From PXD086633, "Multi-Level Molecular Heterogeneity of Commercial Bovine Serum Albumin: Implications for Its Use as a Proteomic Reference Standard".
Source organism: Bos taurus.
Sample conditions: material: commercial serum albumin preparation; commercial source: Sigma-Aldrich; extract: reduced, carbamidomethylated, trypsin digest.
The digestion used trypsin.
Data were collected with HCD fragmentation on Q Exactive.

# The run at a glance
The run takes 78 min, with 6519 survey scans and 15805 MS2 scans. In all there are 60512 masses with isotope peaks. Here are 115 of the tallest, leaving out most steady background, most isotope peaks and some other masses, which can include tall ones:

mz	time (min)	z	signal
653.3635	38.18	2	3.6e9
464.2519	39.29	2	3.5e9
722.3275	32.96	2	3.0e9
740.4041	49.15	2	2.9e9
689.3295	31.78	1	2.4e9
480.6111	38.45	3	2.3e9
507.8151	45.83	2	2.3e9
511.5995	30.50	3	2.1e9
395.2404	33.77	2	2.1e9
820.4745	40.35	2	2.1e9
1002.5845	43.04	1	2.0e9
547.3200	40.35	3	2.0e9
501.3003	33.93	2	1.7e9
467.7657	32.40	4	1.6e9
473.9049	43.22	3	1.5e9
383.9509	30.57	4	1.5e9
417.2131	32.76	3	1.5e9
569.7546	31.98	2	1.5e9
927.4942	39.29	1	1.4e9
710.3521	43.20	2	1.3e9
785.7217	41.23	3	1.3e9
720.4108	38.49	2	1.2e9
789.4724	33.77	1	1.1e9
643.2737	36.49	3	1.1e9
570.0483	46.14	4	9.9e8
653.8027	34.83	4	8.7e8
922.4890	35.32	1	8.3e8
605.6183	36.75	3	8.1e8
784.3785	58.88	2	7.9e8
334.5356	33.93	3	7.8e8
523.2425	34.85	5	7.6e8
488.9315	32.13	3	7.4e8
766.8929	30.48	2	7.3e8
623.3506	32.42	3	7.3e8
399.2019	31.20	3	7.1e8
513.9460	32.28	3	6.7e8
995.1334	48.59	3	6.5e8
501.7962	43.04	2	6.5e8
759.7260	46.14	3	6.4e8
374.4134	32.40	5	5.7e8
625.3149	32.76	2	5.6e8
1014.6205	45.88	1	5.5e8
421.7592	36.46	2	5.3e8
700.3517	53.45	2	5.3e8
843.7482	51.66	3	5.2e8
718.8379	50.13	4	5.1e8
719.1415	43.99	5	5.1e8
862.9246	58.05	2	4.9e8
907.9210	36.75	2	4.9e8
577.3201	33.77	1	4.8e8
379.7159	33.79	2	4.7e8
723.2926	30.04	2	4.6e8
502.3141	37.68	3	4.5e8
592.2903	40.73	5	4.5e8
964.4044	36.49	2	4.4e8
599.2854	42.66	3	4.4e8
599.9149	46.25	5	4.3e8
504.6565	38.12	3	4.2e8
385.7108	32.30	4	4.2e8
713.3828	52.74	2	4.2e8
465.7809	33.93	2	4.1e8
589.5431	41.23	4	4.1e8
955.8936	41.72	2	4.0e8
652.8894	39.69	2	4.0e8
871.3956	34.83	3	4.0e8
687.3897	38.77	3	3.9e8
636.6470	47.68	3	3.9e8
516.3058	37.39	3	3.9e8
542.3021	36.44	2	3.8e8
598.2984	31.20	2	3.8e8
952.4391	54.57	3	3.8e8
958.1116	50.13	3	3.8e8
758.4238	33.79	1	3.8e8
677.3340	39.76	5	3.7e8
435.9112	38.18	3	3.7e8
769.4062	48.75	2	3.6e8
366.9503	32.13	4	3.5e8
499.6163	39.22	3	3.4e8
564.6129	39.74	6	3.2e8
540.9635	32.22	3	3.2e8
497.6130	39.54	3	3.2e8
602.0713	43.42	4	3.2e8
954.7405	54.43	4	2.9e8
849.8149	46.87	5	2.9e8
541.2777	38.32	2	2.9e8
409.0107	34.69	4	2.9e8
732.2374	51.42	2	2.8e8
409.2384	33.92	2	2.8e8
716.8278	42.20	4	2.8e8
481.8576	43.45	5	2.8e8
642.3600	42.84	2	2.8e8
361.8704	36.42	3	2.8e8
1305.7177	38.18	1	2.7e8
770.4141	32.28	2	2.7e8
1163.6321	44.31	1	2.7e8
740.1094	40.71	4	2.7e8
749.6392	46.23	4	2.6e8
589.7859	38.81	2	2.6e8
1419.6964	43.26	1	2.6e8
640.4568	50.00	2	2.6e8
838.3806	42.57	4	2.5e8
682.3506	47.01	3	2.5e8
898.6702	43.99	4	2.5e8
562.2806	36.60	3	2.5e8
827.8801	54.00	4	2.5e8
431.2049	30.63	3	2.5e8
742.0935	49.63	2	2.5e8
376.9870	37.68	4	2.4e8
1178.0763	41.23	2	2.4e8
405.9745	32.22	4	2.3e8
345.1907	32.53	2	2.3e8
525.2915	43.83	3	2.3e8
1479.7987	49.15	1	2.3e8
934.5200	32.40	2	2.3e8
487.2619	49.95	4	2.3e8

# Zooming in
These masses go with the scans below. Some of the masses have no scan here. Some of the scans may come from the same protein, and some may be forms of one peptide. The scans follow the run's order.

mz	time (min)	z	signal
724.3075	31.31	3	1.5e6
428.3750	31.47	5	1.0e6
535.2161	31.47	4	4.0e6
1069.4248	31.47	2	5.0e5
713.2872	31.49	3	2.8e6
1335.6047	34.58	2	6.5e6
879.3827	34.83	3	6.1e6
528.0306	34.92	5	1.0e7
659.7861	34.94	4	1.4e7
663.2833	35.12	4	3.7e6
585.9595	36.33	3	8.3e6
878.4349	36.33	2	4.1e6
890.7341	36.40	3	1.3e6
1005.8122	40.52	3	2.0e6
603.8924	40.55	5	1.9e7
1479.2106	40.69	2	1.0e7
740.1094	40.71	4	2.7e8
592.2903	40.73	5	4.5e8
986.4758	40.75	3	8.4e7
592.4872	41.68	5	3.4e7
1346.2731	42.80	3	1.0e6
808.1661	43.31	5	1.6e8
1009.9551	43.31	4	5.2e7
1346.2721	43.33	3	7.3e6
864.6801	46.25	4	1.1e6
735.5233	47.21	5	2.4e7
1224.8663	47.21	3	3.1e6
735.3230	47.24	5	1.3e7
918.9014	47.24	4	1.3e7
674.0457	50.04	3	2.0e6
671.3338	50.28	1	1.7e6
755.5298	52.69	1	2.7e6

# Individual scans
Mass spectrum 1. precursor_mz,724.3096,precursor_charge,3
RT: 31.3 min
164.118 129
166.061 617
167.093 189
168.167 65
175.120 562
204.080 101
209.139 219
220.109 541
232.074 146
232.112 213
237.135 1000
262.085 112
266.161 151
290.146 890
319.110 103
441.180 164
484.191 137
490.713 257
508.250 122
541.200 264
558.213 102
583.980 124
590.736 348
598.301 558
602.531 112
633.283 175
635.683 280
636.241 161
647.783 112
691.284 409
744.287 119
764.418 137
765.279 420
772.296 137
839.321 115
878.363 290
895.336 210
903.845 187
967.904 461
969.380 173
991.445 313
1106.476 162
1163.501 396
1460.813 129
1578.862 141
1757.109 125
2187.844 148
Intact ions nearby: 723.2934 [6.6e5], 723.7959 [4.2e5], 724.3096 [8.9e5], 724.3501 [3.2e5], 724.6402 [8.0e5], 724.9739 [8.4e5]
Peptide call: VHKEC(+57.02)C(+57.02)H(+57.02)GDLLEC(+57.02)ADDR
Confidence: 0.75
Next best: something unlisted (confidence 0.25)
From: Albumin (ALB, P02769), if the peptide is right
Identified fragments: 237.135: b_2; 290.146: y_2; 175.120: y_1; 967.904: y_15^2+; 765.279: y_6; 691.284: y_16^3+; 1163.501: y_10; 590.736: b_9^2+; 991.445: y_8; 878.363: y_7; 209.139: a_2; 895.336: y_14-NH3^2+; 903.845: y_14^2+; 1106.476: y_9; 636.241: y_5; 266.161: HK internal; 232.074: C(+57.02)A internal; 839.321: y_13^2+; 204.080: C(+57.02)A-CO internal

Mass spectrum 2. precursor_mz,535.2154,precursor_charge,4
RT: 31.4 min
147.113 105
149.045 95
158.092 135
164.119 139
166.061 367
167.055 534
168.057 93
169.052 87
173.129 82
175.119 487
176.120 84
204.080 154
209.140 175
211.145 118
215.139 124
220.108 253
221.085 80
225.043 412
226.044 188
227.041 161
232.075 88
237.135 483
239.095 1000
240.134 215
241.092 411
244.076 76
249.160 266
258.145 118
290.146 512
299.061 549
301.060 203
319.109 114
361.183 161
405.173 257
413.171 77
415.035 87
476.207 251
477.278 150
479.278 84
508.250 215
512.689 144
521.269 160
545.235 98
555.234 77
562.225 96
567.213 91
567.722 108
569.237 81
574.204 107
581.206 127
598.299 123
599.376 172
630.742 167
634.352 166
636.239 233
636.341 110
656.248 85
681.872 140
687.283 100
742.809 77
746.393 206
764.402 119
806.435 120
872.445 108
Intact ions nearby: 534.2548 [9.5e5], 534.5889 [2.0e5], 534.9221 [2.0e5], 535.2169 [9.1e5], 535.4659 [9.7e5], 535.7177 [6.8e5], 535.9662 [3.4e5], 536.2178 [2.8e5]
Peptide call: VHKEC(+57.02)C(+57.02)HGDLLEC(+57.02)ADDR with an aluminium ion in place of three protons (+23.958 Da) (unlocalised)
Confidence: 0.90
From: Albumin (ALB, P02769)
Identified fragments: 290.146: y_2; 175.119: y_1; 237.135: b_2; 405.173: y_3; 476.207: y_4; 636.239: y_5; 209.140: a_2; 630.742: b_10^2+; 158.092: y_1-NH3; 574.204: b_9^2+; 687.283: b_11^2+; 742.809: b_12-H2O^2+; 555.234: HKEC(+57.02) internal

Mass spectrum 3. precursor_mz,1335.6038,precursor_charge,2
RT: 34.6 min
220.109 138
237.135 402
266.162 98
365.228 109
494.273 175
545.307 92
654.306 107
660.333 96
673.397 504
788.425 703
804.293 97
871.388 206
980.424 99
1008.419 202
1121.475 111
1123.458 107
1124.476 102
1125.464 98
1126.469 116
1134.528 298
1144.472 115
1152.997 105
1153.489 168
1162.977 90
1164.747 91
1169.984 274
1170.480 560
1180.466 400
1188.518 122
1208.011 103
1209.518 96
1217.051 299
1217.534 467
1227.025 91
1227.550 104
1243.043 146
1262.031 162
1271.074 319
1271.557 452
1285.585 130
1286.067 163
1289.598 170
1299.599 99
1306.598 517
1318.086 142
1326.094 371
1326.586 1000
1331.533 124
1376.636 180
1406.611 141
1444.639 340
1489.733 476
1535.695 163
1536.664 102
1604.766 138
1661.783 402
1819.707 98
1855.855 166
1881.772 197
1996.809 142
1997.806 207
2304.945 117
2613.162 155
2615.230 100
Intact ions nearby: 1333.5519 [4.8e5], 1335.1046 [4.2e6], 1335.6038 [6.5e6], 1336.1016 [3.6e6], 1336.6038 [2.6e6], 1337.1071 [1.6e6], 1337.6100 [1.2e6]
Peptide call: not identified

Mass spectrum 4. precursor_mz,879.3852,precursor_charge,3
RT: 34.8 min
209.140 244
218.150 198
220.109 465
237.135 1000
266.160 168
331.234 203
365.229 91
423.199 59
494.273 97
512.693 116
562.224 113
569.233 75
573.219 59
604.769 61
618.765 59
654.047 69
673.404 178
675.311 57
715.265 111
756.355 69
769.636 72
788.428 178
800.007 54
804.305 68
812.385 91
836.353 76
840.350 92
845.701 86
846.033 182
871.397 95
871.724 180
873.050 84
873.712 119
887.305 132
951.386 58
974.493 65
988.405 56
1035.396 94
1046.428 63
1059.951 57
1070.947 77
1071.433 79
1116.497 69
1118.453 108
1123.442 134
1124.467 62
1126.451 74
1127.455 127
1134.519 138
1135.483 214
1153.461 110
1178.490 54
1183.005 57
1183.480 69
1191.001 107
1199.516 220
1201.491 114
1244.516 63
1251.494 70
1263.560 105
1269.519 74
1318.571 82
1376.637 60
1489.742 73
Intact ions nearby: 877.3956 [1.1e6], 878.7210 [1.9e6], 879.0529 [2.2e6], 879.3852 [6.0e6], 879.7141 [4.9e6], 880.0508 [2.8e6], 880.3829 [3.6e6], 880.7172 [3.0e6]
Peptide call: no confident match

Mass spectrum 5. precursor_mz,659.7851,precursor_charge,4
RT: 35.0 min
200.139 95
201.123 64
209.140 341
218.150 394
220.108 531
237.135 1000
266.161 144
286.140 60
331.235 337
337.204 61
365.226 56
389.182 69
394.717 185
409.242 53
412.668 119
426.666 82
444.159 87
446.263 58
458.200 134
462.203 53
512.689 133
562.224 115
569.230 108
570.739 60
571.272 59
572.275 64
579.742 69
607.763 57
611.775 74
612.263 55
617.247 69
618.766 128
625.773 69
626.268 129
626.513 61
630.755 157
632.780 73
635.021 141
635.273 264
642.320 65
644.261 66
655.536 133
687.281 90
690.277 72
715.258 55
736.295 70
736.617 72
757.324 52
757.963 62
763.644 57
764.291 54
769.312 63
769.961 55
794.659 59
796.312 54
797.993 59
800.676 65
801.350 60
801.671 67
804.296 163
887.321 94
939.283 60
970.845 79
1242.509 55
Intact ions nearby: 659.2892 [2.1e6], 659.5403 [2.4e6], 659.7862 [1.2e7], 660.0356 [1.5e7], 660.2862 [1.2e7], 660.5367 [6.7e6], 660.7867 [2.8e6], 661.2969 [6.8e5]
Peptide call: VHKEC(+57.02)C(+57.02)HGDLLEC(+57.02)ADDRADLAK and an aluminium ion in place of three protons (+23.958 Da), position not fixed by the fragments
Confidence: 0.90
From: Albumin (ALB, P02769)
Identified fragments: 237.135: b_2; 218.150: y_2; 209.140: a_2; 331.235: y_3; 635.273: y_21^4+ 13C; 394.717: y_7^2+; 266.161: HK internal; 635.021: y_21^4+; 458.200: DRAD internal; 655.536: precursor-NH3^4+; 618.766: b_10^2+; 562.224: b_9^2+; 200.139: y_2-H2O; 579.742: y_10^2+; 644.261: y_11^2+; 800.676: y_20^3+; 201.123: y_2-NH3; 769.312: b_19^3+; 757.963: y_19^3+; 337.204: y_6^2+; 570.739: y_10-H2O^2+; 286.140: GDL internal; 446.263: y_4; 365.226: b_3; 796.312: b_6-H2O

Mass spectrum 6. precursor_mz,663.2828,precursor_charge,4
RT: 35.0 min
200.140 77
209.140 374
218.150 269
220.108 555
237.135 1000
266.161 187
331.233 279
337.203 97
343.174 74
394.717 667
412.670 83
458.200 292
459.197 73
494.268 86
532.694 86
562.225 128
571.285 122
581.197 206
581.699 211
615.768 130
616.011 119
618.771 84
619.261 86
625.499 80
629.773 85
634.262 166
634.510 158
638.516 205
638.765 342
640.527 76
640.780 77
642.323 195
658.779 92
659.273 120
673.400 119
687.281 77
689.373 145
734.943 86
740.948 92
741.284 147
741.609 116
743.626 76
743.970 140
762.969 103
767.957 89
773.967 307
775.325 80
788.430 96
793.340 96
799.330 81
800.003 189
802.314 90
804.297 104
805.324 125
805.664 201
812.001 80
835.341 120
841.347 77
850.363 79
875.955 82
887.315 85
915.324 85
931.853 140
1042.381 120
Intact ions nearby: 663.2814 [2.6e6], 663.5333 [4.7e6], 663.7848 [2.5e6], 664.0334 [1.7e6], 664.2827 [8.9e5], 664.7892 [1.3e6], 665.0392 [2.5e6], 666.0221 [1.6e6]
Peptide call: VHKEC(+57.02)C(+57.02)HGDLLEC(+57.02)ADDRADLAK with a calcium ion in place of two protons (+37.947 Da); the site is not settled
Confidence: 0.40
Next best: something unlisted (confidence 0.60)
From: Albumin (ALB, P02769), if the peptide is right
Identified fragments: 237.135: b_2; 394.717: y_7^2+; 209.140: a_2; 638.765: y_21^4+ 13C; 773.967: b_19^3+; 458.200: ADDR internal; 331.233: y_3; 218.150: y_2; 638.516: y_21^4+; 805.664: y_20^3+ 13C; 266.161: HK internal; 931.853: b_15^2+; 562.225: b_9^2+; 805.324: y_20^3+; 835.341: b_21^3+; 673.400: y_6; 337.203: y_6^2+; 788.430: y_7; 658.779: precursor-H2O^4+; 494.268: b_4; 618.771: b_10^2+; 850.363: y_15^2+; 200.140: y_2-H2O; 343.174: DRA internal

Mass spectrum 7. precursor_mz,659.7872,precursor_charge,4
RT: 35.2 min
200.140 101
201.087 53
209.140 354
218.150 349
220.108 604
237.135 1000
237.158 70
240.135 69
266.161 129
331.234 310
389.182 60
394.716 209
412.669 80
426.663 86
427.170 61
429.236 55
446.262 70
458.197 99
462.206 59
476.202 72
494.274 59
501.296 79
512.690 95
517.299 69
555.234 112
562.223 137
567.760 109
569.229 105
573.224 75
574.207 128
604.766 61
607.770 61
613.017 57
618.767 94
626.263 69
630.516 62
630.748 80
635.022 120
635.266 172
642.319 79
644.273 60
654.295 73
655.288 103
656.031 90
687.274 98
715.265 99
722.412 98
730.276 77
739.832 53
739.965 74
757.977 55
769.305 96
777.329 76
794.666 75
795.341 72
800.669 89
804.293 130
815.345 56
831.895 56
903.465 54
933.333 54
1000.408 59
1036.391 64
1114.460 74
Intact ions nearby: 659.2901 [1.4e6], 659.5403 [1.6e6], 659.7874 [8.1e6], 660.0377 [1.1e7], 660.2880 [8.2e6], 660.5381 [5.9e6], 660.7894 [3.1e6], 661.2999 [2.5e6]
The same precursor as scan 5 and at about the same time. A modification may sit on another residue here, which would move the fragments between the two sites. The peaks in common include scan 5's y_2, y_3, y_4, y_7^2+, y_11^2+, y_19^3+, y_20^3+ and y_21^4+.
Peptide call: VHKEC(+57.02)C(+57.02)HGDLLEC(+57.02)ADDRADLAK + an aluminium ion in place of three protons (+23.958 Da) (site open)
Confidence: 0.90
From: Albumin (ALB, P02769)
Identified fragments: 237.135: b_2; 209.140: a_2; 218.150: y_2; 331.234: y_3; 394.716: y_7^2+; 635.266: y_11-H2O^2+; 562.223: b_9^2+; 266.161: HK internal; 635.022: y_21^4+; 555.234: HKEC(+57.02) internal; 567.760: y_10^2+; 655.288: precursor-H2O^4+; 200.140: y_2-H2O; 458.197: ADDR internal; 769.305: b_19^3+; 618.767: b_10^2+; 800.669: y_20^3+; 654.295: b_5; 476.202: b_7^2+; 446.262: y_4; 517.299: y_5; 644.273: y_11^2+; 494.274: b_4; 757.977: y_19^3+; 429.236: y_4-NH3; 903.465: y_8

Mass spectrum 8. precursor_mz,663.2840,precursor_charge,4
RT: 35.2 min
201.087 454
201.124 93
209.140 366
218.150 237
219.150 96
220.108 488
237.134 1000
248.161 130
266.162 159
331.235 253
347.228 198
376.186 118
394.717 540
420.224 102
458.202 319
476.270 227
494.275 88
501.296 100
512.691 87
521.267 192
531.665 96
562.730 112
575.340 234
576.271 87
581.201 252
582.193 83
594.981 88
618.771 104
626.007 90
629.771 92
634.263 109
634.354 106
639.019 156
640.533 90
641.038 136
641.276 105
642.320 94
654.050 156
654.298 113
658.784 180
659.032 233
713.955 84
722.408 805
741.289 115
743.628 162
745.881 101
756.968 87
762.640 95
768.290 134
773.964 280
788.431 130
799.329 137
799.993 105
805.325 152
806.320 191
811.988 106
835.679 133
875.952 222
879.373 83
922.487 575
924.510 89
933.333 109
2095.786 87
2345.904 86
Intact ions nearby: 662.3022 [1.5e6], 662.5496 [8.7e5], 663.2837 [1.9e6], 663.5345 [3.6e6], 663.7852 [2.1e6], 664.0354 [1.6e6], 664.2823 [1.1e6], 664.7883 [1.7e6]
Peptide call: VHKEC(+57.02)C(+57.02)HGDLLEC(+57.02)ADDRADLAK with a calcium ion in place of two protons (+37.947 Da); the site is not settled
Confidence: 0.40
Next best: something unlisted (confidence 0.60)
From: Albumin (ALB, P02769), if the peptide is right
Identified fragments: 237.134: b_2; 394.717: y_7^2+; 209.140: a_2; 458.202: ADDR internal; 773.964: b_19^3+; 331.235: y_3; 218.150: y_2; 659.032: precursor-NH3^4+; 476.270: b_4-H2O; 658.784: precursor-H2O^4+; 805.325: y_20^3+; 788.431: y_7; 654.298: b_5; 618.771: b_10^2+; 762.640: y_19^3+; 201.124: y_2-NH3; 494.275: b_4

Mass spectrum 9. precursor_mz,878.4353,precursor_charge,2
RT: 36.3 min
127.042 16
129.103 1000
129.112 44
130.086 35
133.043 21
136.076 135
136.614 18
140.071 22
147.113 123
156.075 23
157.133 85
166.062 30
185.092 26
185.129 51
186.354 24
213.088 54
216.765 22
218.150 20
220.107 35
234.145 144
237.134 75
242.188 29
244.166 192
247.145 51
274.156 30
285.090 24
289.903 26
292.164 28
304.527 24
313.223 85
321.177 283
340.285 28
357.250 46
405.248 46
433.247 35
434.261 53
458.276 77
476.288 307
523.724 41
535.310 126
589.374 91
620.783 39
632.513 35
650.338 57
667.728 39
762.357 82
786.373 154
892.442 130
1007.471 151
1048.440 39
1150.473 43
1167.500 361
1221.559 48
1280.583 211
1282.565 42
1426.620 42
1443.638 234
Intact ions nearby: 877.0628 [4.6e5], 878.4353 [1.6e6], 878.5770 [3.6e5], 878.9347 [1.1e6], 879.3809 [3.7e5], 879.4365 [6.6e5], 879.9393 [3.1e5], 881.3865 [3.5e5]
Peptide call: LAKYIC(+57.02)DNQDTISSK
Confidence: 0.99
From: Albumin (ALB, P02769)
Identified fragments: 129.103: y_1-H2O; 1167.500: y_10; 476.288: b_4; 321.177: y_3; 1443.638: y_12; 1280.583: y_11; 786.373: y_13^2+; 1007.471: y_9; 234.145: y_2; 136.076: immonium Y; 892.442: y_8; 535.310: y_5; 147.113: y_1; 589.374: b_5; 157.133: a_2; 313.223: b_3; 458.276: b_4-H2O; 650.338: y_6; 434.261: y_4; 185.129: b_2; 1221.559: b_10; 405.248: KYI internal; 1150.473: y_10-NH3; 1426.620: y_12-NH3; 130.086: y_1-NH3; 292.164: KY internal; 133.043: immonium C(cam)

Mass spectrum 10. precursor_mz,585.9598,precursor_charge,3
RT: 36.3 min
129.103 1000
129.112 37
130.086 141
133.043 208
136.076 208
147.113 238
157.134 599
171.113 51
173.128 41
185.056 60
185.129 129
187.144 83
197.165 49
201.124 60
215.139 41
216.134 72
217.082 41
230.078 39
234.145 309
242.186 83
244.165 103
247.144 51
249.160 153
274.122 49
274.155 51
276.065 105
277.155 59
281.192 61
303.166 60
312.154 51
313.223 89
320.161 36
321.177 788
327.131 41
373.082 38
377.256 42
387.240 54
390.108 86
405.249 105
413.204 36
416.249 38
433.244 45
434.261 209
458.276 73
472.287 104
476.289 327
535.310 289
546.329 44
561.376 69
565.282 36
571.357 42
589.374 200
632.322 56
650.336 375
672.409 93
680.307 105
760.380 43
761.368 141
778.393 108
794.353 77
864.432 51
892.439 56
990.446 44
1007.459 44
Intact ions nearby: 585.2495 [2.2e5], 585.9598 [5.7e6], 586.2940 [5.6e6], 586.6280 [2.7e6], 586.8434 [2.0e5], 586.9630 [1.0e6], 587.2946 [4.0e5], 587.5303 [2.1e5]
The same neutral mass as scan 9, at another charge and at about the same time. Shared peaks include scan 9's y_1, y_2, y_3, y_4, y_5, y_6, y_8 and y_9.
Peptide call: LAKYIC(+57.02)DNQDTISSK
Confidence: 0.99
From: Albumin (ALB, P02769)
Identified fragments: 129.103: y_1-H2O; 321.177: y_3; 157.134: a_2; 650.336: y_6; 476.289: b_4; 234.145: y_2; 535.310: y_5; 147.113: y_1; 434.261: y_4; 136.076: immonium Y; 133.043: immonium C(cam); 589.374: b_5; 249.160: YI-CO internal; 130.086: y_1-NH3; 761.368: y_7-NH3; 185.129: b_2; 778.393: y_7; 405.249: KYI internal; 276.065: C(+57.02)D internal; 313.223: b_3; 390.108: C(+57.02)DN internal; 187.144: TI-CO internal; 458.276: b_4-H2O; 216.134: y_2-H2O; 561.376: a_5; 201.124: IS internal; 303.166: y_3-H2O; 277.155: YI internal; 632.322: y_6-H2O; 892.439: y_8; 864.432: b_7; 274.122: IC(+57.02) internal; 990.446: y_9-NH3; 1007.459: y_9; 760.380: y_7-H2O; 571.357: b_5-H2O; 217.082: DT internal; 215.139: TI internal; 173.128: IS-CO internal; 230.078: DN internal; 416.249: y_4-H2O; 565.282: KYIC(+57.02) internal

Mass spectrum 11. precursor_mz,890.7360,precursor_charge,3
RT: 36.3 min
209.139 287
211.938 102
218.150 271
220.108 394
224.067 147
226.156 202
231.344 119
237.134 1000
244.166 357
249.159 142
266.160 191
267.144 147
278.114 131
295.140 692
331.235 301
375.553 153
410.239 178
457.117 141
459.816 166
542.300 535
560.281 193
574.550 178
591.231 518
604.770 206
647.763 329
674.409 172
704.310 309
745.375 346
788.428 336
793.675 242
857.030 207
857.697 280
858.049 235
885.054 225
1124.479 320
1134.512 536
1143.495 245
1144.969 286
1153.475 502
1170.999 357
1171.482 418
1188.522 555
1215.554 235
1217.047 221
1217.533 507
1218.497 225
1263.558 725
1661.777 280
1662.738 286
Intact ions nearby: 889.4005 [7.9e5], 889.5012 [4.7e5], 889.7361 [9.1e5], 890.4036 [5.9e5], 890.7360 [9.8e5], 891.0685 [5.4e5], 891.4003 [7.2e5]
Peptide call: VHK(+58.01)EC(+57.02)C(+57.02)HGDLLEC(+57.02)ADDRADLAK
Confidence: 0.35
Next best: something unlisted (confidence 0.65)
From: Albumin (ALB, P02769), if the peptide is right
Identified fragments: 237.134: b_2; 1263.558: y_11; 1134.512: y_10; 591.231: b_9^2+; 1217.533: y_20^2+; 745.375: y_13^2+; 788.428: y_7; 647.763: b_10^2+; 1124.479: y_19^2+; 704.310: b_11^2+; 331.235: y_3; 209.139: a_2; 1661.777: y_15; 218.150: y_2; 1218.497: b_20-NH3^2+; 885.054: precursor-NH3^3+

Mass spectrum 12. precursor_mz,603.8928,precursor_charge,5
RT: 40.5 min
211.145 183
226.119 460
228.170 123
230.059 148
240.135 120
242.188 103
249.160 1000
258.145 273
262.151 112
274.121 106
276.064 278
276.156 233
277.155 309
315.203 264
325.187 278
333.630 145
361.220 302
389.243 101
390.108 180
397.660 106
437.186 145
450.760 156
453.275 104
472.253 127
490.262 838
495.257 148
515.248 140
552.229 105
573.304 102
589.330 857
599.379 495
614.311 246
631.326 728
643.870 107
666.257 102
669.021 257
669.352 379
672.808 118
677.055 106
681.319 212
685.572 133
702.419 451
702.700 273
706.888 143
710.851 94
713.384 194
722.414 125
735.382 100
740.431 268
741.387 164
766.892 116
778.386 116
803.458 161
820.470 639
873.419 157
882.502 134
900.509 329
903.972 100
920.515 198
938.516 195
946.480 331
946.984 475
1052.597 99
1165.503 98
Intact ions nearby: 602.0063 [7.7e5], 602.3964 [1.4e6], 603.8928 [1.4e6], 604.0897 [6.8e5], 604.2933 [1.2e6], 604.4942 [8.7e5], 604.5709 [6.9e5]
Peptide call: YIC(+57.02)DNQDTISSKLKEC(+57.02)C(+57.02)DK(+58.01)PLLEK
Confidence: 0.35
Next best: something unlisted (confidence 0.65)
From: Albumin (ALB, P02769), if the peptide is right
Identified fragments: 249.160: a_2; 599.379: y_5; 946.984: y_15^2+; 669.352: y_16^3+; 900.509: y_7; 277.155: b_2; 258.145: y_2-H2O; 276.156: y_2; 390.108: C(+57.02)DN internal; 741.387: y_18^3+; 450.760: y_7^2+; 437.186: b_3; 882.502: y_7-H2O; 453.275: PLLE internal; 666.257: b_5; 389.243: y_3

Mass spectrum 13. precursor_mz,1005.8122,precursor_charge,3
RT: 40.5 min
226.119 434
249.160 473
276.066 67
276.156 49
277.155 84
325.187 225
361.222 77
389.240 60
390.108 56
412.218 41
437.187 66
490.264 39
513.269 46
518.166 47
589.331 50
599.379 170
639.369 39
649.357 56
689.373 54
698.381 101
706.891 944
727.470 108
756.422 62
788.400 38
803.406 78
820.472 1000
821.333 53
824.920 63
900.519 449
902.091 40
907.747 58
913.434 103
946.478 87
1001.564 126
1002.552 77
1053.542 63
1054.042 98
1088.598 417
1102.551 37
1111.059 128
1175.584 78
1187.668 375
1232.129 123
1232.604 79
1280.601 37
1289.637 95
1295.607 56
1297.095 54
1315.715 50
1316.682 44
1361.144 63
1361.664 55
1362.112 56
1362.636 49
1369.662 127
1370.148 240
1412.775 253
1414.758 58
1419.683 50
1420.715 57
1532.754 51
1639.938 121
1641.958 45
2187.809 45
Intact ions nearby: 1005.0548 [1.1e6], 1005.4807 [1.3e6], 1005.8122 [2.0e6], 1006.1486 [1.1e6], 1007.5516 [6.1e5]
Peptide call: YIC(+57.02)DNQDTISSK(+58.01)LKEC(+57.02)C(+57.02)DKPLLEK
Confidence: 0.30
Next best: something unlisted (confidence 0.70)
From: Albumin (ALB, P02769), if the peptide is right
Identified fragments: 249.160: a_2; 1370.148: y_22^2+; 599.379: y_5; 727.470: y_6; 1054.042: y_17^2+; 277.155: b_2; 1232.604: y_20^2+; 1175.584: y_19^2+; 437.187: b_3; 1361.144: y_22-H2O^2+; 389.240: y_3; 390.108: C(+57.02)DN internal; 1362.112: b_22-NH3^2+; 1419.683: y_11; 276.156: y_2; 518.166: C(+57.02)DNQ internal; 1102.551: y_18-H2O^2+

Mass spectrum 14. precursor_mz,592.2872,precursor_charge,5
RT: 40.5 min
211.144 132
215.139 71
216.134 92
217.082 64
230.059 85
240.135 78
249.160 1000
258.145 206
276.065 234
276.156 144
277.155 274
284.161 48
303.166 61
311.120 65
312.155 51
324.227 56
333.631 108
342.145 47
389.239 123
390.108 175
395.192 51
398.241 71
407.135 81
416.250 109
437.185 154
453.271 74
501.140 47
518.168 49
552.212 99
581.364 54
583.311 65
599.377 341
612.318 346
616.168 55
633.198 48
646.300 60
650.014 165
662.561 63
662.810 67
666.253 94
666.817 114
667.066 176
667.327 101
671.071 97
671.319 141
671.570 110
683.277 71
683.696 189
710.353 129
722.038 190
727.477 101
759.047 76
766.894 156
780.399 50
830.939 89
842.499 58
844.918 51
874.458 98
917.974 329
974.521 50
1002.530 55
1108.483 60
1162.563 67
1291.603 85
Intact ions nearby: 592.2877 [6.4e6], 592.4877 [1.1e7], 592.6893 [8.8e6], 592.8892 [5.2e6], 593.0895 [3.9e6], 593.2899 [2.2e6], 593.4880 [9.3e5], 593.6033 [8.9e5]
Peptide call: YIC(+57.02)DNQDTISSKLKEC(+57.02)C(+57.02)DKPLLEK
Confidence: 0.99
From: Albumin (ALB, P02769)
Identified fragments: 249.160: a_2; 612.318: y_15^3+; 599.377: y_5; 917.974: y_15^2+; 277.155: b_2; 276.065: C(+57.02)D internal; 258.145: y_2-H2O; 722.038: y_18^3+; 683.696: y_17^3+; 390.108: C(+57.02)DN internal; 650.014: y_16^3+; 766.894: y_12^2+; 437.185: b_3; 276.156: y_2; 211.144: PL internal; 710.353: y_11^2+; 389.239: y_3; 416.250: ISSK internal; 727.477: y_6; 552.212: b_4; 874.458: y_14^2+; 666.253: b_5; 216.134: SK internal; 830.939: y_13^2+; 1291.603: y_10; 453.271: PLLE internal; 215.139: TI internal; 1162.563: y_9; 583.311: y_14^3+; 217.082: DT internal; 303.166: SSK internal; 646.300: y_10^2+; 842.499: y_7; 324.227: PLL internal; 1002.530: y_8; 581.364: y_5-H2O; 974.521: y_16^2+; 518.168: C(+57.02)DNQ internal

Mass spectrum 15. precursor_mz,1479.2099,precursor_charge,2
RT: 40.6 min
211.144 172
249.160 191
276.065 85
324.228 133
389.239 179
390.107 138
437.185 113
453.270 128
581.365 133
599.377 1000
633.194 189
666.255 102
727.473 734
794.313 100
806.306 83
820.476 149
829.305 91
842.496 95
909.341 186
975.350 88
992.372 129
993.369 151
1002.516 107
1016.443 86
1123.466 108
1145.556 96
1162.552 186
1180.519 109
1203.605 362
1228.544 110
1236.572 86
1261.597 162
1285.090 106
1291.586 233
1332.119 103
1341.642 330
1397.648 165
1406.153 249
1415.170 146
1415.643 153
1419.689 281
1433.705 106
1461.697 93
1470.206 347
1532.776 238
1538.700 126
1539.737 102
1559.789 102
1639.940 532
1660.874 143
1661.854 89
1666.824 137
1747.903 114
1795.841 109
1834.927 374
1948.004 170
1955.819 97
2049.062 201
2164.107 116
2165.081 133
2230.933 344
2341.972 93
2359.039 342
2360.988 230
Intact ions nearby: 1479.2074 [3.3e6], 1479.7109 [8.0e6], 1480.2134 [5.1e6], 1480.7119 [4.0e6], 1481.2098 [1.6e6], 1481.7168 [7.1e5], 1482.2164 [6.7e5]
The same neutral mass as scan 14, at another charge and at about the same time. Shared peaks include that scan's b_5, y_3, y_5, y_6, y_7, y_8, y_9 and y_10.
Peptide call: YIC(+57.02)DNQDTISSKLKEC(+57.02)C(+57.02)DKPLLEK
Confidence: 0.99
From: Albumin (ALB, P02769)
Identified fragments: 599.377: y_5; 727.473: y_6; 1834.927: y_15; 1203.605: y_20^2+; 1470.206: precursor-H2O^2+; 2230.933: b_18; 2359.039: b_19; 1341.642: b_22^2+; 1419.689: y_11; 1406.153: b_23^2+; 1532.776: y_12; 1291.586: y_10; 2049.062: y_17; 249.160: a_2; 1162.552: y_9; 909.341: b_7; 389.239: y_3; 211.144: PL internal; 1948.004: y_16; 1397.648: y_23^2+; 993.369: b_8-NH3; 1660.874: y_13; 390.107: C(+57.02)DN internal; 1666.824: b_14; 324.228: PLL internal; 581.365: y_5-H2O; 992.372: b_8-H2O; 453.270: PLLE internal; 1538.700: b_13; 2164.107: y_18; 1747.903: y_14; 437.185: b_3; 1228.544: b_20^2+; 1795.841: b_15; 1123.466: b_9; 1002.516: y_8; 1285.090: b_21^2+; 1332.119: y_22-H2O^2+; 666.255: b_5; 794.313: b_6; 842.496: y_7; 2341.972: b_19-NH3; 276.065: C(+57.02)D internal

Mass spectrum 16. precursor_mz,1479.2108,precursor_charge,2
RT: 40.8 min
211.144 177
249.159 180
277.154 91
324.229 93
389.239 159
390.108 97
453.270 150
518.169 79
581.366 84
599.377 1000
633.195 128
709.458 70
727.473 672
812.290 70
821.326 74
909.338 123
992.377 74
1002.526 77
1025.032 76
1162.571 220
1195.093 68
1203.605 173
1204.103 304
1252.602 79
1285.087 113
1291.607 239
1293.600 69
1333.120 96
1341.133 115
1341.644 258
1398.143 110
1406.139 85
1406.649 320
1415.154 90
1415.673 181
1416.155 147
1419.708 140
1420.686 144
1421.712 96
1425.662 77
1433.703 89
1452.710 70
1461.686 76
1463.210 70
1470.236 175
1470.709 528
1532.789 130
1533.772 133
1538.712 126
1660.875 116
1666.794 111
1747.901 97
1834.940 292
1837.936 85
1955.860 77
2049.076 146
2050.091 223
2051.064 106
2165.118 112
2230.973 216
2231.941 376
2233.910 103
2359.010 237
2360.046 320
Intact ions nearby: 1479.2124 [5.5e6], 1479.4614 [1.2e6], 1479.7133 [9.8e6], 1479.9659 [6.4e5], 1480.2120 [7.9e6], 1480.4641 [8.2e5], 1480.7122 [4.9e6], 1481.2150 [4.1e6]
Same precursor as scan 15 and at about the same time. The peaks in common include that scan's y_10, y_11, y_12, y_13, y_14, y_15, y_17 and y_20^2+.
Peptide call: YIC(+57.02)DNQDTISSKLKEC(+57.02)C(+57.02)DKPLLEK
Confidence: 0.99
From: Albumin (ALB, P02769)
Identified fragments: 599.377: y_5; 727.473: y_6; 1470.709: precursor-NH3^2+; 1204.103: y_20^2+ 13C; 1834.940: y_15; 1341.644: b_22^2+; 1291.607: y_10; 2359.010: b_19; 2050.091: y_17 13C; 1162.571: y_9; 2230.973: b_18; 249.159: a_2; 211.144: PL internal; 1203.605: y_20^2+; 389.239: y_3; 453.270: PLLE internal; 2049.076: y_17; 1419.708: y_11; 1532.789: y_12; 1538.712: b_13; 909.338: b_7; 1660.875: y_13; 1341.133: y_22^2+; 1285.087: b_21^2+; 1666.794: b_14; 1747.901: y_14; 390.108: C(+57.02)DN internal; 1333.120: b_22-NH3^2+; 324.229: PLL internal; 277.154: b_2; 1406.139: b_23^2+; 581.366: y_5-H2O; 518.169: C(+57.02)DNQ internal; 1252.602: y_21-NH3^2+; 1955.860: b_16; 1002.526: y_8; 1025.032: y_17^2+; 992.377: b_8-H2O; 709.458: y_6-H2O; 1195.093: y_20-NH3^2+

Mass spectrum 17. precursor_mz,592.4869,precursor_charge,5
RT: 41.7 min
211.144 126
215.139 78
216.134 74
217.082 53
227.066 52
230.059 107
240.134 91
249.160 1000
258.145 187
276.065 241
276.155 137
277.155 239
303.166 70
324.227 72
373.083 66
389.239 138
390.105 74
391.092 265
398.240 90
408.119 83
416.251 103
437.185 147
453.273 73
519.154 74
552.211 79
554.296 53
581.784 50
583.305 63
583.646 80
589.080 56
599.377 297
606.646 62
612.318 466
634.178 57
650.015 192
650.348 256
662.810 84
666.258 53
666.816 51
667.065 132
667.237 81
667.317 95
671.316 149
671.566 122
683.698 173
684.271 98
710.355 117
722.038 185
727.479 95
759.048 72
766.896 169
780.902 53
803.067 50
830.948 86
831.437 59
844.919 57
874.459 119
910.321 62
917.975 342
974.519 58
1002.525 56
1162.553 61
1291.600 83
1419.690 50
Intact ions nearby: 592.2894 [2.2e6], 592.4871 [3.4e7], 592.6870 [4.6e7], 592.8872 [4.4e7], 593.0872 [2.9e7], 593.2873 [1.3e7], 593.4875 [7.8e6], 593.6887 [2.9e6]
Peptide call: YIC(+57.02)DN(+0.98)QDTISSKLKEC(+57.02)C(+57.02)DKPLLEK
Confidence: 0.45
Next best: YIC(+57.02)DNQDTISSKLKEC(+57.02)C(+57.02)DKPLLEK isolated at M+1 (confidence 0.25); YIC(+57.02)DNQ(+0.98)DTISSKLKEC(+57.02)C(+57.02)DKPLLEK (confidence 0.25)
From: Albumin (ALB, P02769)
Identified fragments (best match): 249.160: a_2; 612.318: y_15^3+; 917.975: y_15^2+; 599.377: y_5; 391.092: C(+57.02)DN(+0.98) internal; 650.348: y_16^3+ 13C; 276.065: C(+57.02)D internal; 277.155: b_2; 650.015: y_16^3+; 258.145: y_2-H2O; 722.038: y_18^3+; 683.698: y_17^3+; 766.896: y_12^2+; 437.185: b_3; 389.239: y_3; 276.155: y_2; 211.144: PL internal; 874.459: y_14^2+; 710.355: y_11^2+; 416.251: ISSK internal; 727.479: y_6; 830.948: y_13^2+; 1291.600: y_10; 667.237: b_5; 552.211: b_4; 215.139: TI internal; 519.154: C(+57.02)DN(+0.98)Q internal; 216.134: SK internal; 453.273: PLLE internal; 324.227: PLL internal; 303.166: SSK internal; 583.305: y_14^3+; 910.321: b_7; 1162.553: y_9; 974.519: y_16^2+; 1002.525: y_8; 589.080: precursor-NH3^5+; 217.082: DT internal; 554.296: y_13^3+; 803.067: y_20^3+; 581.784: y_9^2+; 1419.690: y_11

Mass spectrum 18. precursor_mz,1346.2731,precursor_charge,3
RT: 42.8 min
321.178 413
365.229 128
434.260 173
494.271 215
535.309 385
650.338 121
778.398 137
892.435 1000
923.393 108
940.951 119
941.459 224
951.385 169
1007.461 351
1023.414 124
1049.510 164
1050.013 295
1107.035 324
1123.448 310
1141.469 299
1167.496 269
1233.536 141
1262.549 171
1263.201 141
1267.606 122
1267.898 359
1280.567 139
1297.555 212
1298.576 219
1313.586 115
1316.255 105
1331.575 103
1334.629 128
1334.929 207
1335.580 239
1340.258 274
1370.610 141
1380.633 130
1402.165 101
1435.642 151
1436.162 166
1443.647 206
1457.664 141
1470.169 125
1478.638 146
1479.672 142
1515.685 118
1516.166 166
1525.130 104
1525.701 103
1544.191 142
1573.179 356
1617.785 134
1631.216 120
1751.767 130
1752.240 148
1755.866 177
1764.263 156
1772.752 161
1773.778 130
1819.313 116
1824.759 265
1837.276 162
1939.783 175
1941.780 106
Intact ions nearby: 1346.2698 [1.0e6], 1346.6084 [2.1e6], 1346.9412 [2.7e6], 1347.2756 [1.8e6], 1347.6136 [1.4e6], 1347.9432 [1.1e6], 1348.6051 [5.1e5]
Relative to scan 10, the neutral mass is about 2280.94 Da heavier. Recurring here: that scan's y_3, y_4, y_5, y_6, y_7, y_8 and y_9.
Peptide call: VHKEC(+57.02)C(+57.02)HGDLLEC(+57.02)ADDRADLAKYIC(+57.02)DNQDTISSK
Confidence: 0.99
From: Albumin (ALB, P02769)
Identified fragments: 892.435: y_8; 321.178: y_3; 535.309: y_5; 1573.179: b_26^2+; 1007.461: y_9; 1107.035: y_19^2+; 1123.448: b_9; 1141.469: b_19^2+; 1050.013: y_18^2+ 13C; 1340.258: precursor-H2O^3+; 1167.496: y_10; 1824.759: b_15; 1335.580: y_23-H2O^2+; 494.271: b_4; 1443.647: y_12; 1755.866: y_15; 1939.783: b_16; 434.260: y_4; 1262.549: y_11-H2O; 951.385: b_7; 1049.510: y_18^2+; 1435.642: b_24^2+; 1478.638: b_12; 1233.536: b_21^2+; 1457.664: y_25^2+; 1370.610: b_23-NH3^2+; 1280.567: y_11; 778.398: y_7; 1751.767: b_29^2+; 365.229: b_3; 650.338: y_6; 1515.685: b_25^2+; 923.393: a_7; 1331.575: b_11-H2O

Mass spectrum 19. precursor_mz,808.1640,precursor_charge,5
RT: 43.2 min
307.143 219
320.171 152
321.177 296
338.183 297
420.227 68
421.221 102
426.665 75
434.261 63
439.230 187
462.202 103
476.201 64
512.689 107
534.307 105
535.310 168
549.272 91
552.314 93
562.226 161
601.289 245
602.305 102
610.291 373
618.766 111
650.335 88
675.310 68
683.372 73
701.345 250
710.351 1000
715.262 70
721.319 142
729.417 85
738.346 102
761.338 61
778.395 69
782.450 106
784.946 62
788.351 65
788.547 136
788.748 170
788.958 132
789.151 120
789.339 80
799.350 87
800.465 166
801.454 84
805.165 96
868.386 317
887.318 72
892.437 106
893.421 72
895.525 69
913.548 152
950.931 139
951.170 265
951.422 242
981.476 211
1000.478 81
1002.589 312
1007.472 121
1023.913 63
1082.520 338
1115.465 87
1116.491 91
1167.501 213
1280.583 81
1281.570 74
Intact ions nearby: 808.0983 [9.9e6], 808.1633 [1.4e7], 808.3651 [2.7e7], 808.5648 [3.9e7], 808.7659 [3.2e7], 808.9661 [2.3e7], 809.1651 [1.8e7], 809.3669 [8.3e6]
The same neutral mass as scan 18, in a different charge state and at about the same time. Recurring here: that scan's y_4, y_5, y_6, y_7, y_8, y_9, y_10 and y_11.
Peptide call: VHKEC(+57.02)C(+57.02)HGDLLEC(+57.02)ADDRADLAKYIC(+57.02)DNQDTISSK
Confidence: 0.90
From: Albumin (ALB, P02769)
Identified fragments: 321.177: y_3; 1167.501: y_10; 788.748: y_33^5+ 13C2; 535.310: y_5; 562.226: b_9^2+; 788.547: y_33^5+ 13C; 1007.472: y_9; 618.766: b_10^2+; 892.437: y_8; 738.346: y_19^3+; 650.335: y_6; 1280.583: y_11; 778.395: y_7; 675.310: b_11^2+; 788.351: y_33^5+; 476.201: b_7^2+; 434.261: y_4

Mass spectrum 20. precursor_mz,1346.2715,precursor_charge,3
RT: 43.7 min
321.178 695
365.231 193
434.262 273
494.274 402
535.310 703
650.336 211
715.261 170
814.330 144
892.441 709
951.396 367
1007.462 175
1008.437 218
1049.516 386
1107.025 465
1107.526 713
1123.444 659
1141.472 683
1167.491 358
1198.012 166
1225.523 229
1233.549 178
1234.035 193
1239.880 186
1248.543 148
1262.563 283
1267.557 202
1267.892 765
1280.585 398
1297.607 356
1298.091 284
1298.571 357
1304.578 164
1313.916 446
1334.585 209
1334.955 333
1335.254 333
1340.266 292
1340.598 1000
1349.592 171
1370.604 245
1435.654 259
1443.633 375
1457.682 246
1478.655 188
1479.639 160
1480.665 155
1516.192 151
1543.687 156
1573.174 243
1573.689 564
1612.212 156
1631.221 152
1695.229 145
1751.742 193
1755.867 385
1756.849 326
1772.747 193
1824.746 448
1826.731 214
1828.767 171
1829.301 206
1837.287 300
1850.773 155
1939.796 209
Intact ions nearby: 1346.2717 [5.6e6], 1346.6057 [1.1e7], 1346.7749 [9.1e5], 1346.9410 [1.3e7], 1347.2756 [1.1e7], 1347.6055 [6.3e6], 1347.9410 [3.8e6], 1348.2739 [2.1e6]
The same precursor as scan 18. The peaks in common include that scan's y_9, y_10, y_11, y_12, y_15, y_18^2+, y_19^2+ and y_25^2+.
Peptide call: VHKEC(+57.02)C(+57.02)HGDLLEC(+57.02)ADDRADLAKYIC(+57.02)DNQDTISSK
Confidence: 0.99
From: Albumin (ALB, P02769)
Identified fragments: 1340.598: precursor-NH3^3+; 1267.892: y_32^3+ 13C; 1107.526: y_19^2+ 13C; 892.441: y_8; 535.310: y_5; 321.178: y_3; 1141.472: b_19^2+; 1123.444: b_9; 1573.689: b_26^2+ 13C; 1107.025: y_19^2+; 1824.746: b_15; 494.274: b_4; 1280.585: y_11; 1049.516: y_18^2+; 1755.867: y_15; 1443.633: y_12; 951.396: b_7; 1167.491: y_10; 1340.266: precursor-H2O^3+; 1262.563: y_11-H2O; 434.262: y_4; 1435.654: b_24^2+; 1457.682: y_25^2+; 1370.604: b_23-NH3^2+; 1573.174: b_26^2+; 650.336: y_6; 1939.796: b_16; 1267.557: y_32^3+; 365.231: b_3; 1751.742: b_29^2+; 1478.655: b_12; 1233.549: b_21^2+; 1007.462: y_9; 1349.592: b_11; 1198.012: b_20^2+; 1543.687: y_27^2+; 1612.212: y_28^2+; 814.330: b_6

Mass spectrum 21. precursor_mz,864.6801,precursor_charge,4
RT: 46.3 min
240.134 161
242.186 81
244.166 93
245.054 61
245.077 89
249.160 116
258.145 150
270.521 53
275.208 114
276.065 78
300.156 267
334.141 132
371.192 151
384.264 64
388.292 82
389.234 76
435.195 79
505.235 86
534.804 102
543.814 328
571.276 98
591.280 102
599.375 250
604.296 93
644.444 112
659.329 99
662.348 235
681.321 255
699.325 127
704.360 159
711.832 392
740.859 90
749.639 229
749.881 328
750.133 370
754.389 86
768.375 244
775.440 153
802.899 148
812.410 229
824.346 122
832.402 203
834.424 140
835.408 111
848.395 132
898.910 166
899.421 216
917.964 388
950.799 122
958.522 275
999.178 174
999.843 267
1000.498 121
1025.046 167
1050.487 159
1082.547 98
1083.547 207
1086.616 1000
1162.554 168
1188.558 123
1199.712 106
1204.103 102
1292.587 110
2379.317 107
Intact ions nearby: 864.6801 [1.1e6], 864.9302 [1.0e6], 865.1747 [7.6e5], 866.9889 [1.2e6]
Relative to scan 16, the neutral mass is about 498.28 Da heavier. Shared peaks include scan 16's y_3, y_5, y_9 and y_17^2+. Shifted by that mass: that scan's b_2 to 775.440 (b_7 here).
Peptide call: ADLAKYIC(+57.02)DNQDTISSKLKEC(+57.02)C(+57.02)DKPLLEK
Confidence: 0.90
From: Albumin (ALB, P02769)
Identified fragments: 917.964: y_15^2+; 300.156: b_3; 599.375: y_5; 662.348: b_6; 1162.554: y_9; 1025.046: y_17^2+; 1050.487: b_9; 775.440: b_7; 371.192: b_4; 258.145: y_2-H2O; 1292.587: b_11; 1082.547: y_18^2+; 389.234: y_3

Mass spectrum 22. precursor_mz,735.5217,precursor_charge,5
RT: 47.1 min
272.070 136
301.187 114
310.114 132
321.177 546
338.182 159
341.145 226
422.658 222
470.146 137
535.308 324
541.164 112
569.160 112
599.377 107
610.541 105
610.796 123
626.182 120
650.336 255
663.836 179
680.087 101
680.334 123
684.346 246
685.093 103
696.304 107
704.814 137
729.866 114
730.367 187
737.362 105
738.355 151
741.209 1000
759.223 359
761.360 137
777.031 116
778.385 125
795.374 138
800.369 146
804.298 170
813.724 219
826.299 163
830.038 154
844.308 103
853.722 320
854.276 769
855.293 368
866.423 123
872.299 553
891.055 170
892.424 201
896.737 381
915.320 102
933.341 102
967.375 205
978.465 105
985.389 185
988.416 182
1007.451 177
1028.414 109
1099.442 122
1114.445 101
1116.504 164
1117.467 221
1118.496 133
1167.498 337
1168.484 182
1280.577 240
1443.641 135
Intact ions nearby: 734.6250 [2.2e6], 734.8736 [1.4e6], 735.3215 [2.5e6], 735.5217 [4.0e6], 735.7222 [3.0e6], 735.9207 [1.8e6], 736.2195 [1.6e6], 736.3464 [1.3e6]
Peptide call: EC(+57.02)C(+57.02)HGDLLEC(+57.02)ADDRADLAKYIC(+57.02)DNQDTISSK isolated at M+1
Confidence: 0.35
Next best: something unlisted (confidence 0.65)
From: Albumin (ALB, P02769), if the peptide is right
Identified fragments: 741.209: b_6-H2O; 854.276: b_7-H2O; 872.299: b_7; 321.177: y_3; 896.737: y_23^3+; 759.223: b_6; 1167.498: y_10; 535.308: y_5; 853.722: y_22^3+; 650.336: y_6; 1280.577: y_11; 967.375: b_8-H2O; 892.424: y_8; 985.389: b_8; 1007.451: y_9; 738.355: y_19^3+; 800.369: y_21^3+; 470.146: C(+57.02)HGD internal; 761.360: y_7-NH3; 272.070: b_2-H2O; 1443.641: y_12; 310.114: HGD internal; 778.385: y_7; 626.182: b_5-H2O; 569.160: b_4-H2O; 844.308: a_7; 1114.445: b_9

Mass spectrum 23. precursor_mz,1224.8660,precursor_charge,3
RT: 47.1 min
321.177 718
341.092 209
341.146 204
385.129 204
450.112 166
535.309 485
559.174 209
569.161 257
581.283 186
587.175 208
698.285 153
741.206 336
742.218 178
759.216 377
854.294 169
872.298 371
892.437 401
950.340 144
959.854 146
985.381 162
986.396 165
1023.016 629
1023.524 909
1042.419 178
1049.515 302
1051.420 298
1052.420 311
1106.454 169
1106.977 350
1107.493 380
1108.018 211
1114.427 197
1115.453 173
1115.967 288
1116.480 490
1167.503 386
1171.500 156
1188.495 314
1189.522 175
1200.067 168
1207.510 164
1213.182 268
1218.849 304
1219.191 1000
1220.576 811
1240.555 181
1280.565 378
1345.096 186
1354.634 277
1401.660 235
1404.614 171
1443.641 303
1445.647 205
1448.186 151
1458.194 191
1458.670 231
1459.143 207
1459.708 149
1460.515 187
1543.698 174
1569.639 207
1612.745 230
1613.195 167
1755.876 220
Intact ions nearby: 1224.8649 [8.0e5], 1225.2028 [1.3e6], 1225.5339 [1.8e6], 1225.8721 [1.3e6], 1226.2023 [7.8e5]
Against scan 19, the neutral mass is about 364.21 Da lighter. The peaks in common include that scan's y_3, y_5, y_8, y_10 and y_11.
Peptide call: EC(+57.02)C(+57.02)HGDLLEC(+57.02)ADDRADLAKYIC(+57.02)DNQDTISSK
Confidence: 0.99
From: Albumin (ALB, P02769)
Identified fragments: 1219.191: precursor-NH3^3+; 321.177: y_3; 535.309: y_5; 892.437: y_8; 1167.503: y_10; 1280.565: y_11; 759.216: b_6; 872.298: b_7; 1106.977: b_19-NH3^2+; 741.206: b_6-H2O; 1188.495: b_20-NH3^2+; 1218.849: precursor-H2O^3+; 1443.641: y_12; 1049.515: y_18^2+; 1051.420: b_18^2+; 569.161: b_4-H2O; 1755.876: y_15; 559.174: a_4; 587.175: b_4; 1569.639: b_26^2+; 1114.427: b_9; 1460.515: b_12; 1042.419: b_18-H2O^2+; 1543.698: y_27^2+; 1115.453: b_19^2+; 854.294: b_7-H2O; 1106.454: b_19-H2O^2+; 1200.067: y_21^2+; 450.112: b_3; 985.381: b_8; 950.340: b_16-H2O^2+

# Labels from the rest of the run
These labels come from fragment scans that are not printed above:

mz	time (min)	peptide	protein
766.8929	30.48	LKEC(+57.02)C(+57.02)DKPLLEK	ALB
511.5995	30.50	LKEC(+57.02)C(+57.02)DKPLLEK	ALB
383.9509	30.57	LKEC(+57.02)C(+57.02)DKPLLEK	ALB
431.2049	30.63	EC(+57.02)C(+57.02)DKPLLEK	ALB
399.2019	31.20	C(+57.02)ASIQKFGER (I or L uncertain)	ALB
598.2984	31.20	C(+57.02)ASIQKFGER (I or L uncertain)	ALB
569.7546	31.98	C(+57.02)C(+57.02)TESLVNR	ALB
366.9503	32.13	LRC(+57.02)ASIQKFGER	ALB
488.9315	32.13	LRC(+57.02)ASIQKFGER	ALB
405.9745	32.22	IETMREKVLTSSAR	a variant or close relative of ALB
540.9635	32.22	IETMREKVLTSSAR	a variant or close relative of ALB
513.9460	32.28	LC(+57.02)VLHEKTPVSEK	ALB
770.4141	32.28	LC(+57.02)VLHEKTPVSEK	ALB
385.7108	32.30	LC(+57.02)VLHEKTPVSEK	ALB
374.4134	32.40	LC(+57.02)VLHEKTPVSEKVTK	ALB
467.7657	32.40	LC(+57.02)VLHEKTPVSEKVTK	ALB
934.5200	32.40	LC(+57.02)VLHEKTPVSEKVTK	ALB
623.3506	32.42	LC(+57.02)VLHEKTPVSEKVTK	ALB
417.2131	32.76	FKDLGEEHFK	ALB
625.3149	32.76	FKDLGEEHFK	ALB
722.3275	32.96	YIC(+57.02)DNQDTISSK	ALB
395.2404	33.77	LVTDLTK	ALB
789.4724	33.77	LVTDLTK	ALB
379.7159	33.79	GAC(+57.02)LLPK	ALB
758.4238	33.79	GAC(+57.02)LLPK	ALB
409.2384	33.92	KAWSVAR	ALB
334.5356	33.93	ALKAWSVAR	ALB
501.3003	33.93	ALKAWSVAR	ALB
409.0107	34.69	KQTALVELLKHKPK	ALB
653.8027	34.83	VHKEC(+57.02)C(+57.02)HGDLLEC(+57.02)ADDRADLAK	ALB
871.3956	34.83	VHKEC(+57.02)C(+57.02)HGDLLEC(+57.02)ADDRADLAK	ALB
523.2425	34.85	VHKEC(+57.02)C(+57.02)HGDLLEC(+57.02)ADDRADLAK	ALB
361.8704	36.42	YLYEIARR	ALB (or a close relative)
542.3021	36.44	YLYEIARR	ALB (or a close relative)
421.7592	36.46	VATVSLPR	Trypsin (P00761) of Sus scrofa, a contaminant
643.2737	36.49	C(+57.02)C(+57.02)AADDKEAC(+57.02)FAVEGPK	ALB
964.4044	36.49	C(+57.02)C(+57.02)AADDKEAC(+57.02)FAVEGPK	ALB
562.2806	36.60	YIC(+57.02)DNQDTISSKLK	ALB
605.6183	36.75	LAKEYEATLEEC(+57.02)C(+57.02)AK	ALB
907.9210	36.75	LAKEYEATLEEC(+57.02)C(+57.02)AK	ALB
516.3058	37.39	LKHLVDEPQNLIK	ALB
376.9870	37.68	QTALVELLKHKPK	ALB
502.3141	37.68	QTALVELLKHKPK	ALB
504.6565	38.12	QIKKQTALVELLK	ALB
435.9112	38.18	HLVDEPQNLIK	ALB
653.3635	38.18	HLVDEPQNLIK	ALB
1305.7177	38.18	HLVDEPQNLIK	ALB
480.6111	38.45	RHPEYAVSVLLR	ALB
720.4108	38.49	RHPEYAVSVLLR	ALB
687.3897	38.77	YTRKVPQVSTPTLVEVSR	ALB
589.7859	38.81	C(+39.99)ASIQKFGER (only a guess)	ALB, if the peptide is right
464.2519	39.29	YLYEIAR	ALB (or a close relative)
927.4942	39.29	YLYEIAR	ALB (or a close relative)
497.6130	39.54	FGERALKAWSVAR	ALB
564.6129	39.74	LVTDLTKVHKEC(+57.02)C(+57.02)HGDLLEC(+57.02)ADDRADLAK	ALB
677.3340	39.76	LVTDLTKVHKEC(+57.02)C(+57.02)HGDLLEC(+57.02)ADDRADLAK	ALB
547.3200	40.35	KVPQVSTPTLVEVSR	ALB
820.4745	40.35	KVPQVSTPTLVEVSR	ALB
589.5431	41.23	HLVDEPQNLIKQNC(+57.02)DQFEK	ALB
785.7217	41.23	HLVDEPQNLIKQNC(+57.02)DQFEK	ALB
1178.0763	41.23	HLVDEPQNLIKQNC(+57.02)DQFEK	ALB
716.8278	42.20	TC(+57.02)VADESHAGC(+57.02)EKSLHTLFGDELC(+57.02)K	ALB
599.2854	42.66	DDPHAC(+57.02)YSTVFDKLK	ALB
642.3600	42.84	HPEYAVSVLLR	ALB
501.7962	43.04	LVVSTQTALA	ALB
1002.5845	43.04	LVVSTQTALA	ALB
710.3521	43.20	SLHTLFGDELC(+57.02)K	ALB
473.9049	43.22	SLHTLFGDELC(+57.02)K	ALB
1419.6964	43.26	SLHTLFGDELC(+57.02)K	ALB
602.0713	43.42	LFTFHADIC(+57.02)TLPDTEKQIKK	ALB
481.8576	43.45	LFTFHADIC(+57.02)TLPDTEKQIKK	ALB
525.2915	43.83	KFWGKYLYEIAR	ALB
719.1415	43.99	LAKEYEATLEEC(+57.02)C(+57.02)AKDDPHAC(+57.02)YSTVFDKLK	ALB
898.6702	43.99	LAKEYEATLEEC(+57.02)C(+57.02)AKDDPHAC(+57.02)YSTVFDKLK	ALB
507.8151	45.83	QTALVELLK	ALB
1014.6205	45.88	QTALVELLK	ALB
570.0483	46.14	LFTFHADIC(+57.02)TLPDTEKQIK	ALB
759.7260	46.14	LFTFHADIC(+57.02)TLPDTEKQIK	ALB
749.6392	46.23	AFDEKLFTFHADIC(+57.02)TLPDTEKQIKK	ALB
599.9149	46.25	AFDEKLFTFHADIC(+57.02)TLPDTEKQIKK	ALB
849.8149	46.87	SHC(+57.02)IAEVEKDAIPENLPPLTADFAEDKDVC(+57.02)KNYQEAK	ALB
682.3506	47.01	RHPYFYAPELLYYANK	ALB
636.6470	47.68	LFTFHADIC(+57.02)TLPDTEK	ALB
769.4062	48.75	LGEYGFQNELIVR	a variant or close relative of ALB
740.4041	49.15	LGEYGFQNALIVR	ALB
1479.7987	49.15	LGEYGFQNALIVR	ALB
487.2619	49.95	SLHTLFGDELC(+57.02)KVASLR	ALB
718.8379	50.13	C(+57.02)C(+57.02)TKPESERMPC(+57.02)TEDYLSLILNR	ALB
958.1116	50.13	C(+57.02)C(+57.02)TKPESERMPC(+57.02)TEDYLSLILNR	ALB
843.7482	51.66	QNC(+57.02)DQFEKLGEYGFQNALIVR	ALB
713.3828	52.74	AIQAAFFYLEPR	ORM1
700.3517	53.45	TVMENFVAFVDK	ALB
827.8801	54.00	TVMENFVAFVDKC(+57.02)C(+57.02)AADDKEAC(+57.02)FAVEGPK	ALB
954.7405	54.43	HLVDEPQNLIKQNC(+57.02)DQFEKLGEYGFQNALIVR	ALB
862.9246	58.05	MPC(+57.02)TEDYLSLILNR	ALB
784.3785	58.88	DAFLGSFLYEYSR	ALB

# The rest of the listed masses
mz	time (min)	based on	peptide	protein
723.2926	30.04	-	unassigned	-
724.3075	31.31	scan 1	VHKEC(+57.02)C(+57.02)H(+57.02)GDLLEC(+57.02)ADDR (uncertain)	ALB, if the peptide is right
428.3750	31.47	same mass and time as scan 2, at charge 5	VHKEC(+57.02)C(+57.02)HGDLLEC(+57.02)ADDR and an aluminium ion in place of three protons (+23.958 Da), position not fixed by the fragments	ALB
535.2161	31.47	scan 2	VHKEC(+57.02)C(+57.02)HGDLLEC(+57.02)ADDR and an aluminium ion in place of three protons (+23.958 Da), position not fixed by the fragments	ALB
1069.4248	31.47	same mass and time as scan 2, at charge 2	VHKEC(+57.02)C(+57.02)HGDLLEC(+57.02)ADDR with an aluminium ion in place of three protons (+23.958 Da) (unlocalised)	ALB
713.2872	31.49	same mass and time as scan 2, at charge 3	VHKEC(+57.02)C(+57.02)HGDLLEC(+57.02)ADDR, carrying an aluminium ion in place of three protons (+23.958 Da) at an undetermined site	ALB
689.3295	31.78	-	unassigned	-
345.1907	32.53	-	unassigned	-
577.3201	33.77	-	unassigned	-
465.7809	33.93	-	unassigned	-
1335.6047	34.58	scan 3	unassigned	-
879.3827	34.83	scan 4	unassigned	-
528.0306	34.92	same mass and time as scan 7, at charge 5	VHKEC(+57.02)C(+57.02)HGDLLEC(+57.02)ADDRADLAK plus an aluminium ion in place of three protons (+23.958 Da), site not determined	ALB
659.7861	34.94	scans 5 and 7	VHKEC(+57.02)C(+57.02)HGDLLEC(+57.02)ADDRADLAK + an aluminium ion in place of three protons (+23.958 Da) (site open)	ALB
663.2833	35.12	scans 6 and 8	VHKEC(+57.02)C(+57.02)HGDLLEC(+57.02)ADDRADLAK with a calcium ion in place of two protons (+37.947 Da) (unlocalised) (only a guess)	ALB, if the peptide is right
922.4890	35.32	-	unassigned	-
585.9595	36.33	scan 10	LAKYIC(+57.02)DNQDTISSK	ALB
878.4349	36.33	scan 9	LAKYIC(+57.02)DNQDTISSK	ALB
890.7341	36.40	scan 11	VHK(+58.01)EC(+57.02)C(+57.02)HGDLLEC(+57.02)ADDRADLAK (only a guess)	ALB, if the peptide is right
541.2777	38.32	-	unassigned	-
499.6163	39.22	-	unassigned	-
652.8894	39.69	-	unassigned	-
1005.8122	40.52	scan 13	YIC(+57.02)DNQDTISSK(+58.01)LKEC(+57.02)C(+57.02)DKPLLEK (only a guess)	ALB, if the peptide is right
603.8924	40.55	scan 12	YIC(+57.02)DNQDTISSKLKEC(+57.02)C(+57.02)DK(+58.01)PLLEK (only a guess)	ALB, if the peptide is right
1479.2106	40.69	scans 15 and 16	YIC(+57.02)DNQDTISSKLKEC(+57.02)C(+57.02)DKPLLEK	ALB
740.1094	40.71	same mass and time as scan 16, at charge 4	YIC(+57.02)DNQDTISSKLKEC(+57.02)C(+57.02)DKPLLEK	ALB
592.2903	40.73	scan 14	YIC(+57.02)DNQDTISSKLKEC(+57.02)C(+57.02)DKPLLEK	ALB
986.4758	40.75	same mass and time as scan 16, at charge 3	YIC(+57.02)DNQDTISSKLKEC(+57.02)C(+57.02)DKPLLEK	ALB
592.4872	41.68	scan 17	YIC(+57.02)DN(+0.98)QDTISSKLKEC(+57.02)C(+57.02)DKPLLEK (modification uncertain)	ALB
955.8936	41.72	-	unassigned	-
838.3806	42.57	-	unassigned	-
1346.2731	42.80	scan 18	VHKEC(+57.02)C(+57.02)HGDLLEC(+57.02)ADDRADLAKYIC(+57.02)DNQDTISSK	ALB
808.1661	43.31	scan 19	VHKEC(+57.02)C(+57.02)HGDLLEC(+57.02)ADDRADLAKYIC(+57.02)DNQDTISSK	ALB
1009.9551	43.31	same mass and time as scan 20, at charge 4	VHKEC(+57.02)C(+57.02)HGDLLEC(+57.02)ADDRADLAKYIC(+57.02)DNQDTISSK	ALB
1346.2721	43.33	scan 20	VHKEC(+57.02)C(+57.02)HGDLLEC(+57.02)ADDRADLAKYIC(+57.02)DNQDTISSK	ALB
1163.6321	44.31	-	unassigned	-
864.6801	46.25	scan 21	ADLAKYIC(+57.02)DNQDTISSKLKEC(+57.02)C(+57.02)DKPLLEK	ALB
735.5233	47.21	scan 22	EC(+57.02)C(+57.02)HGDLLEC(+57.02)ADDRADLAKYIC(+57.02)DNQDTISSK isolated at M+1 (only a guess)	ALB, if the peptide is right
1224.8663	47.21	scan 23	EC(+57.02)C(+57.02)HGDLLEC(+57.02)ADDRADLAKYIC(+57.02)DNQDTISSK	ALB
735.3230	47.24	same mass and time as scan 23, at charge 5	EC(+57.02)C(+57.02)HGDLLEC(+57.02)ADDRADLAKYIC(+57.02)DNQDTISSK	ALB
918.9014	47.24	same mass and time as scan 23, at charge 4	EC(+57.02)C(+57.02)HGDLLEC(+57.02)ADDRADLAKYIC(+57.02)DNQDTISSK	ALB
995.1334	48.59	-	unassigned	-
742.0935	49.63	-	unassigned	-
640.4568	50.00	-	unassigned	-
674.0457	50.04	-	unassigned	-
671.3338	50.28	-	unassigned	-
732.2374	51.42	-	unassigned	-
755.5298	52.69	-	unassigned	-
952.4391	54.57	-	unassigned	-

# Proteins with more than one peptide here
- Scans 2, 5, 7, 9, 10, 14, 15, 16, 17, 18, 19, 20, 21 and 23: 7 peptides of Albumin (ALB, P02769). These scans cover residues 264-309 of its 607 residues. Scans 1, 6, 8, 11, 12, 13 and 22 may belong here too.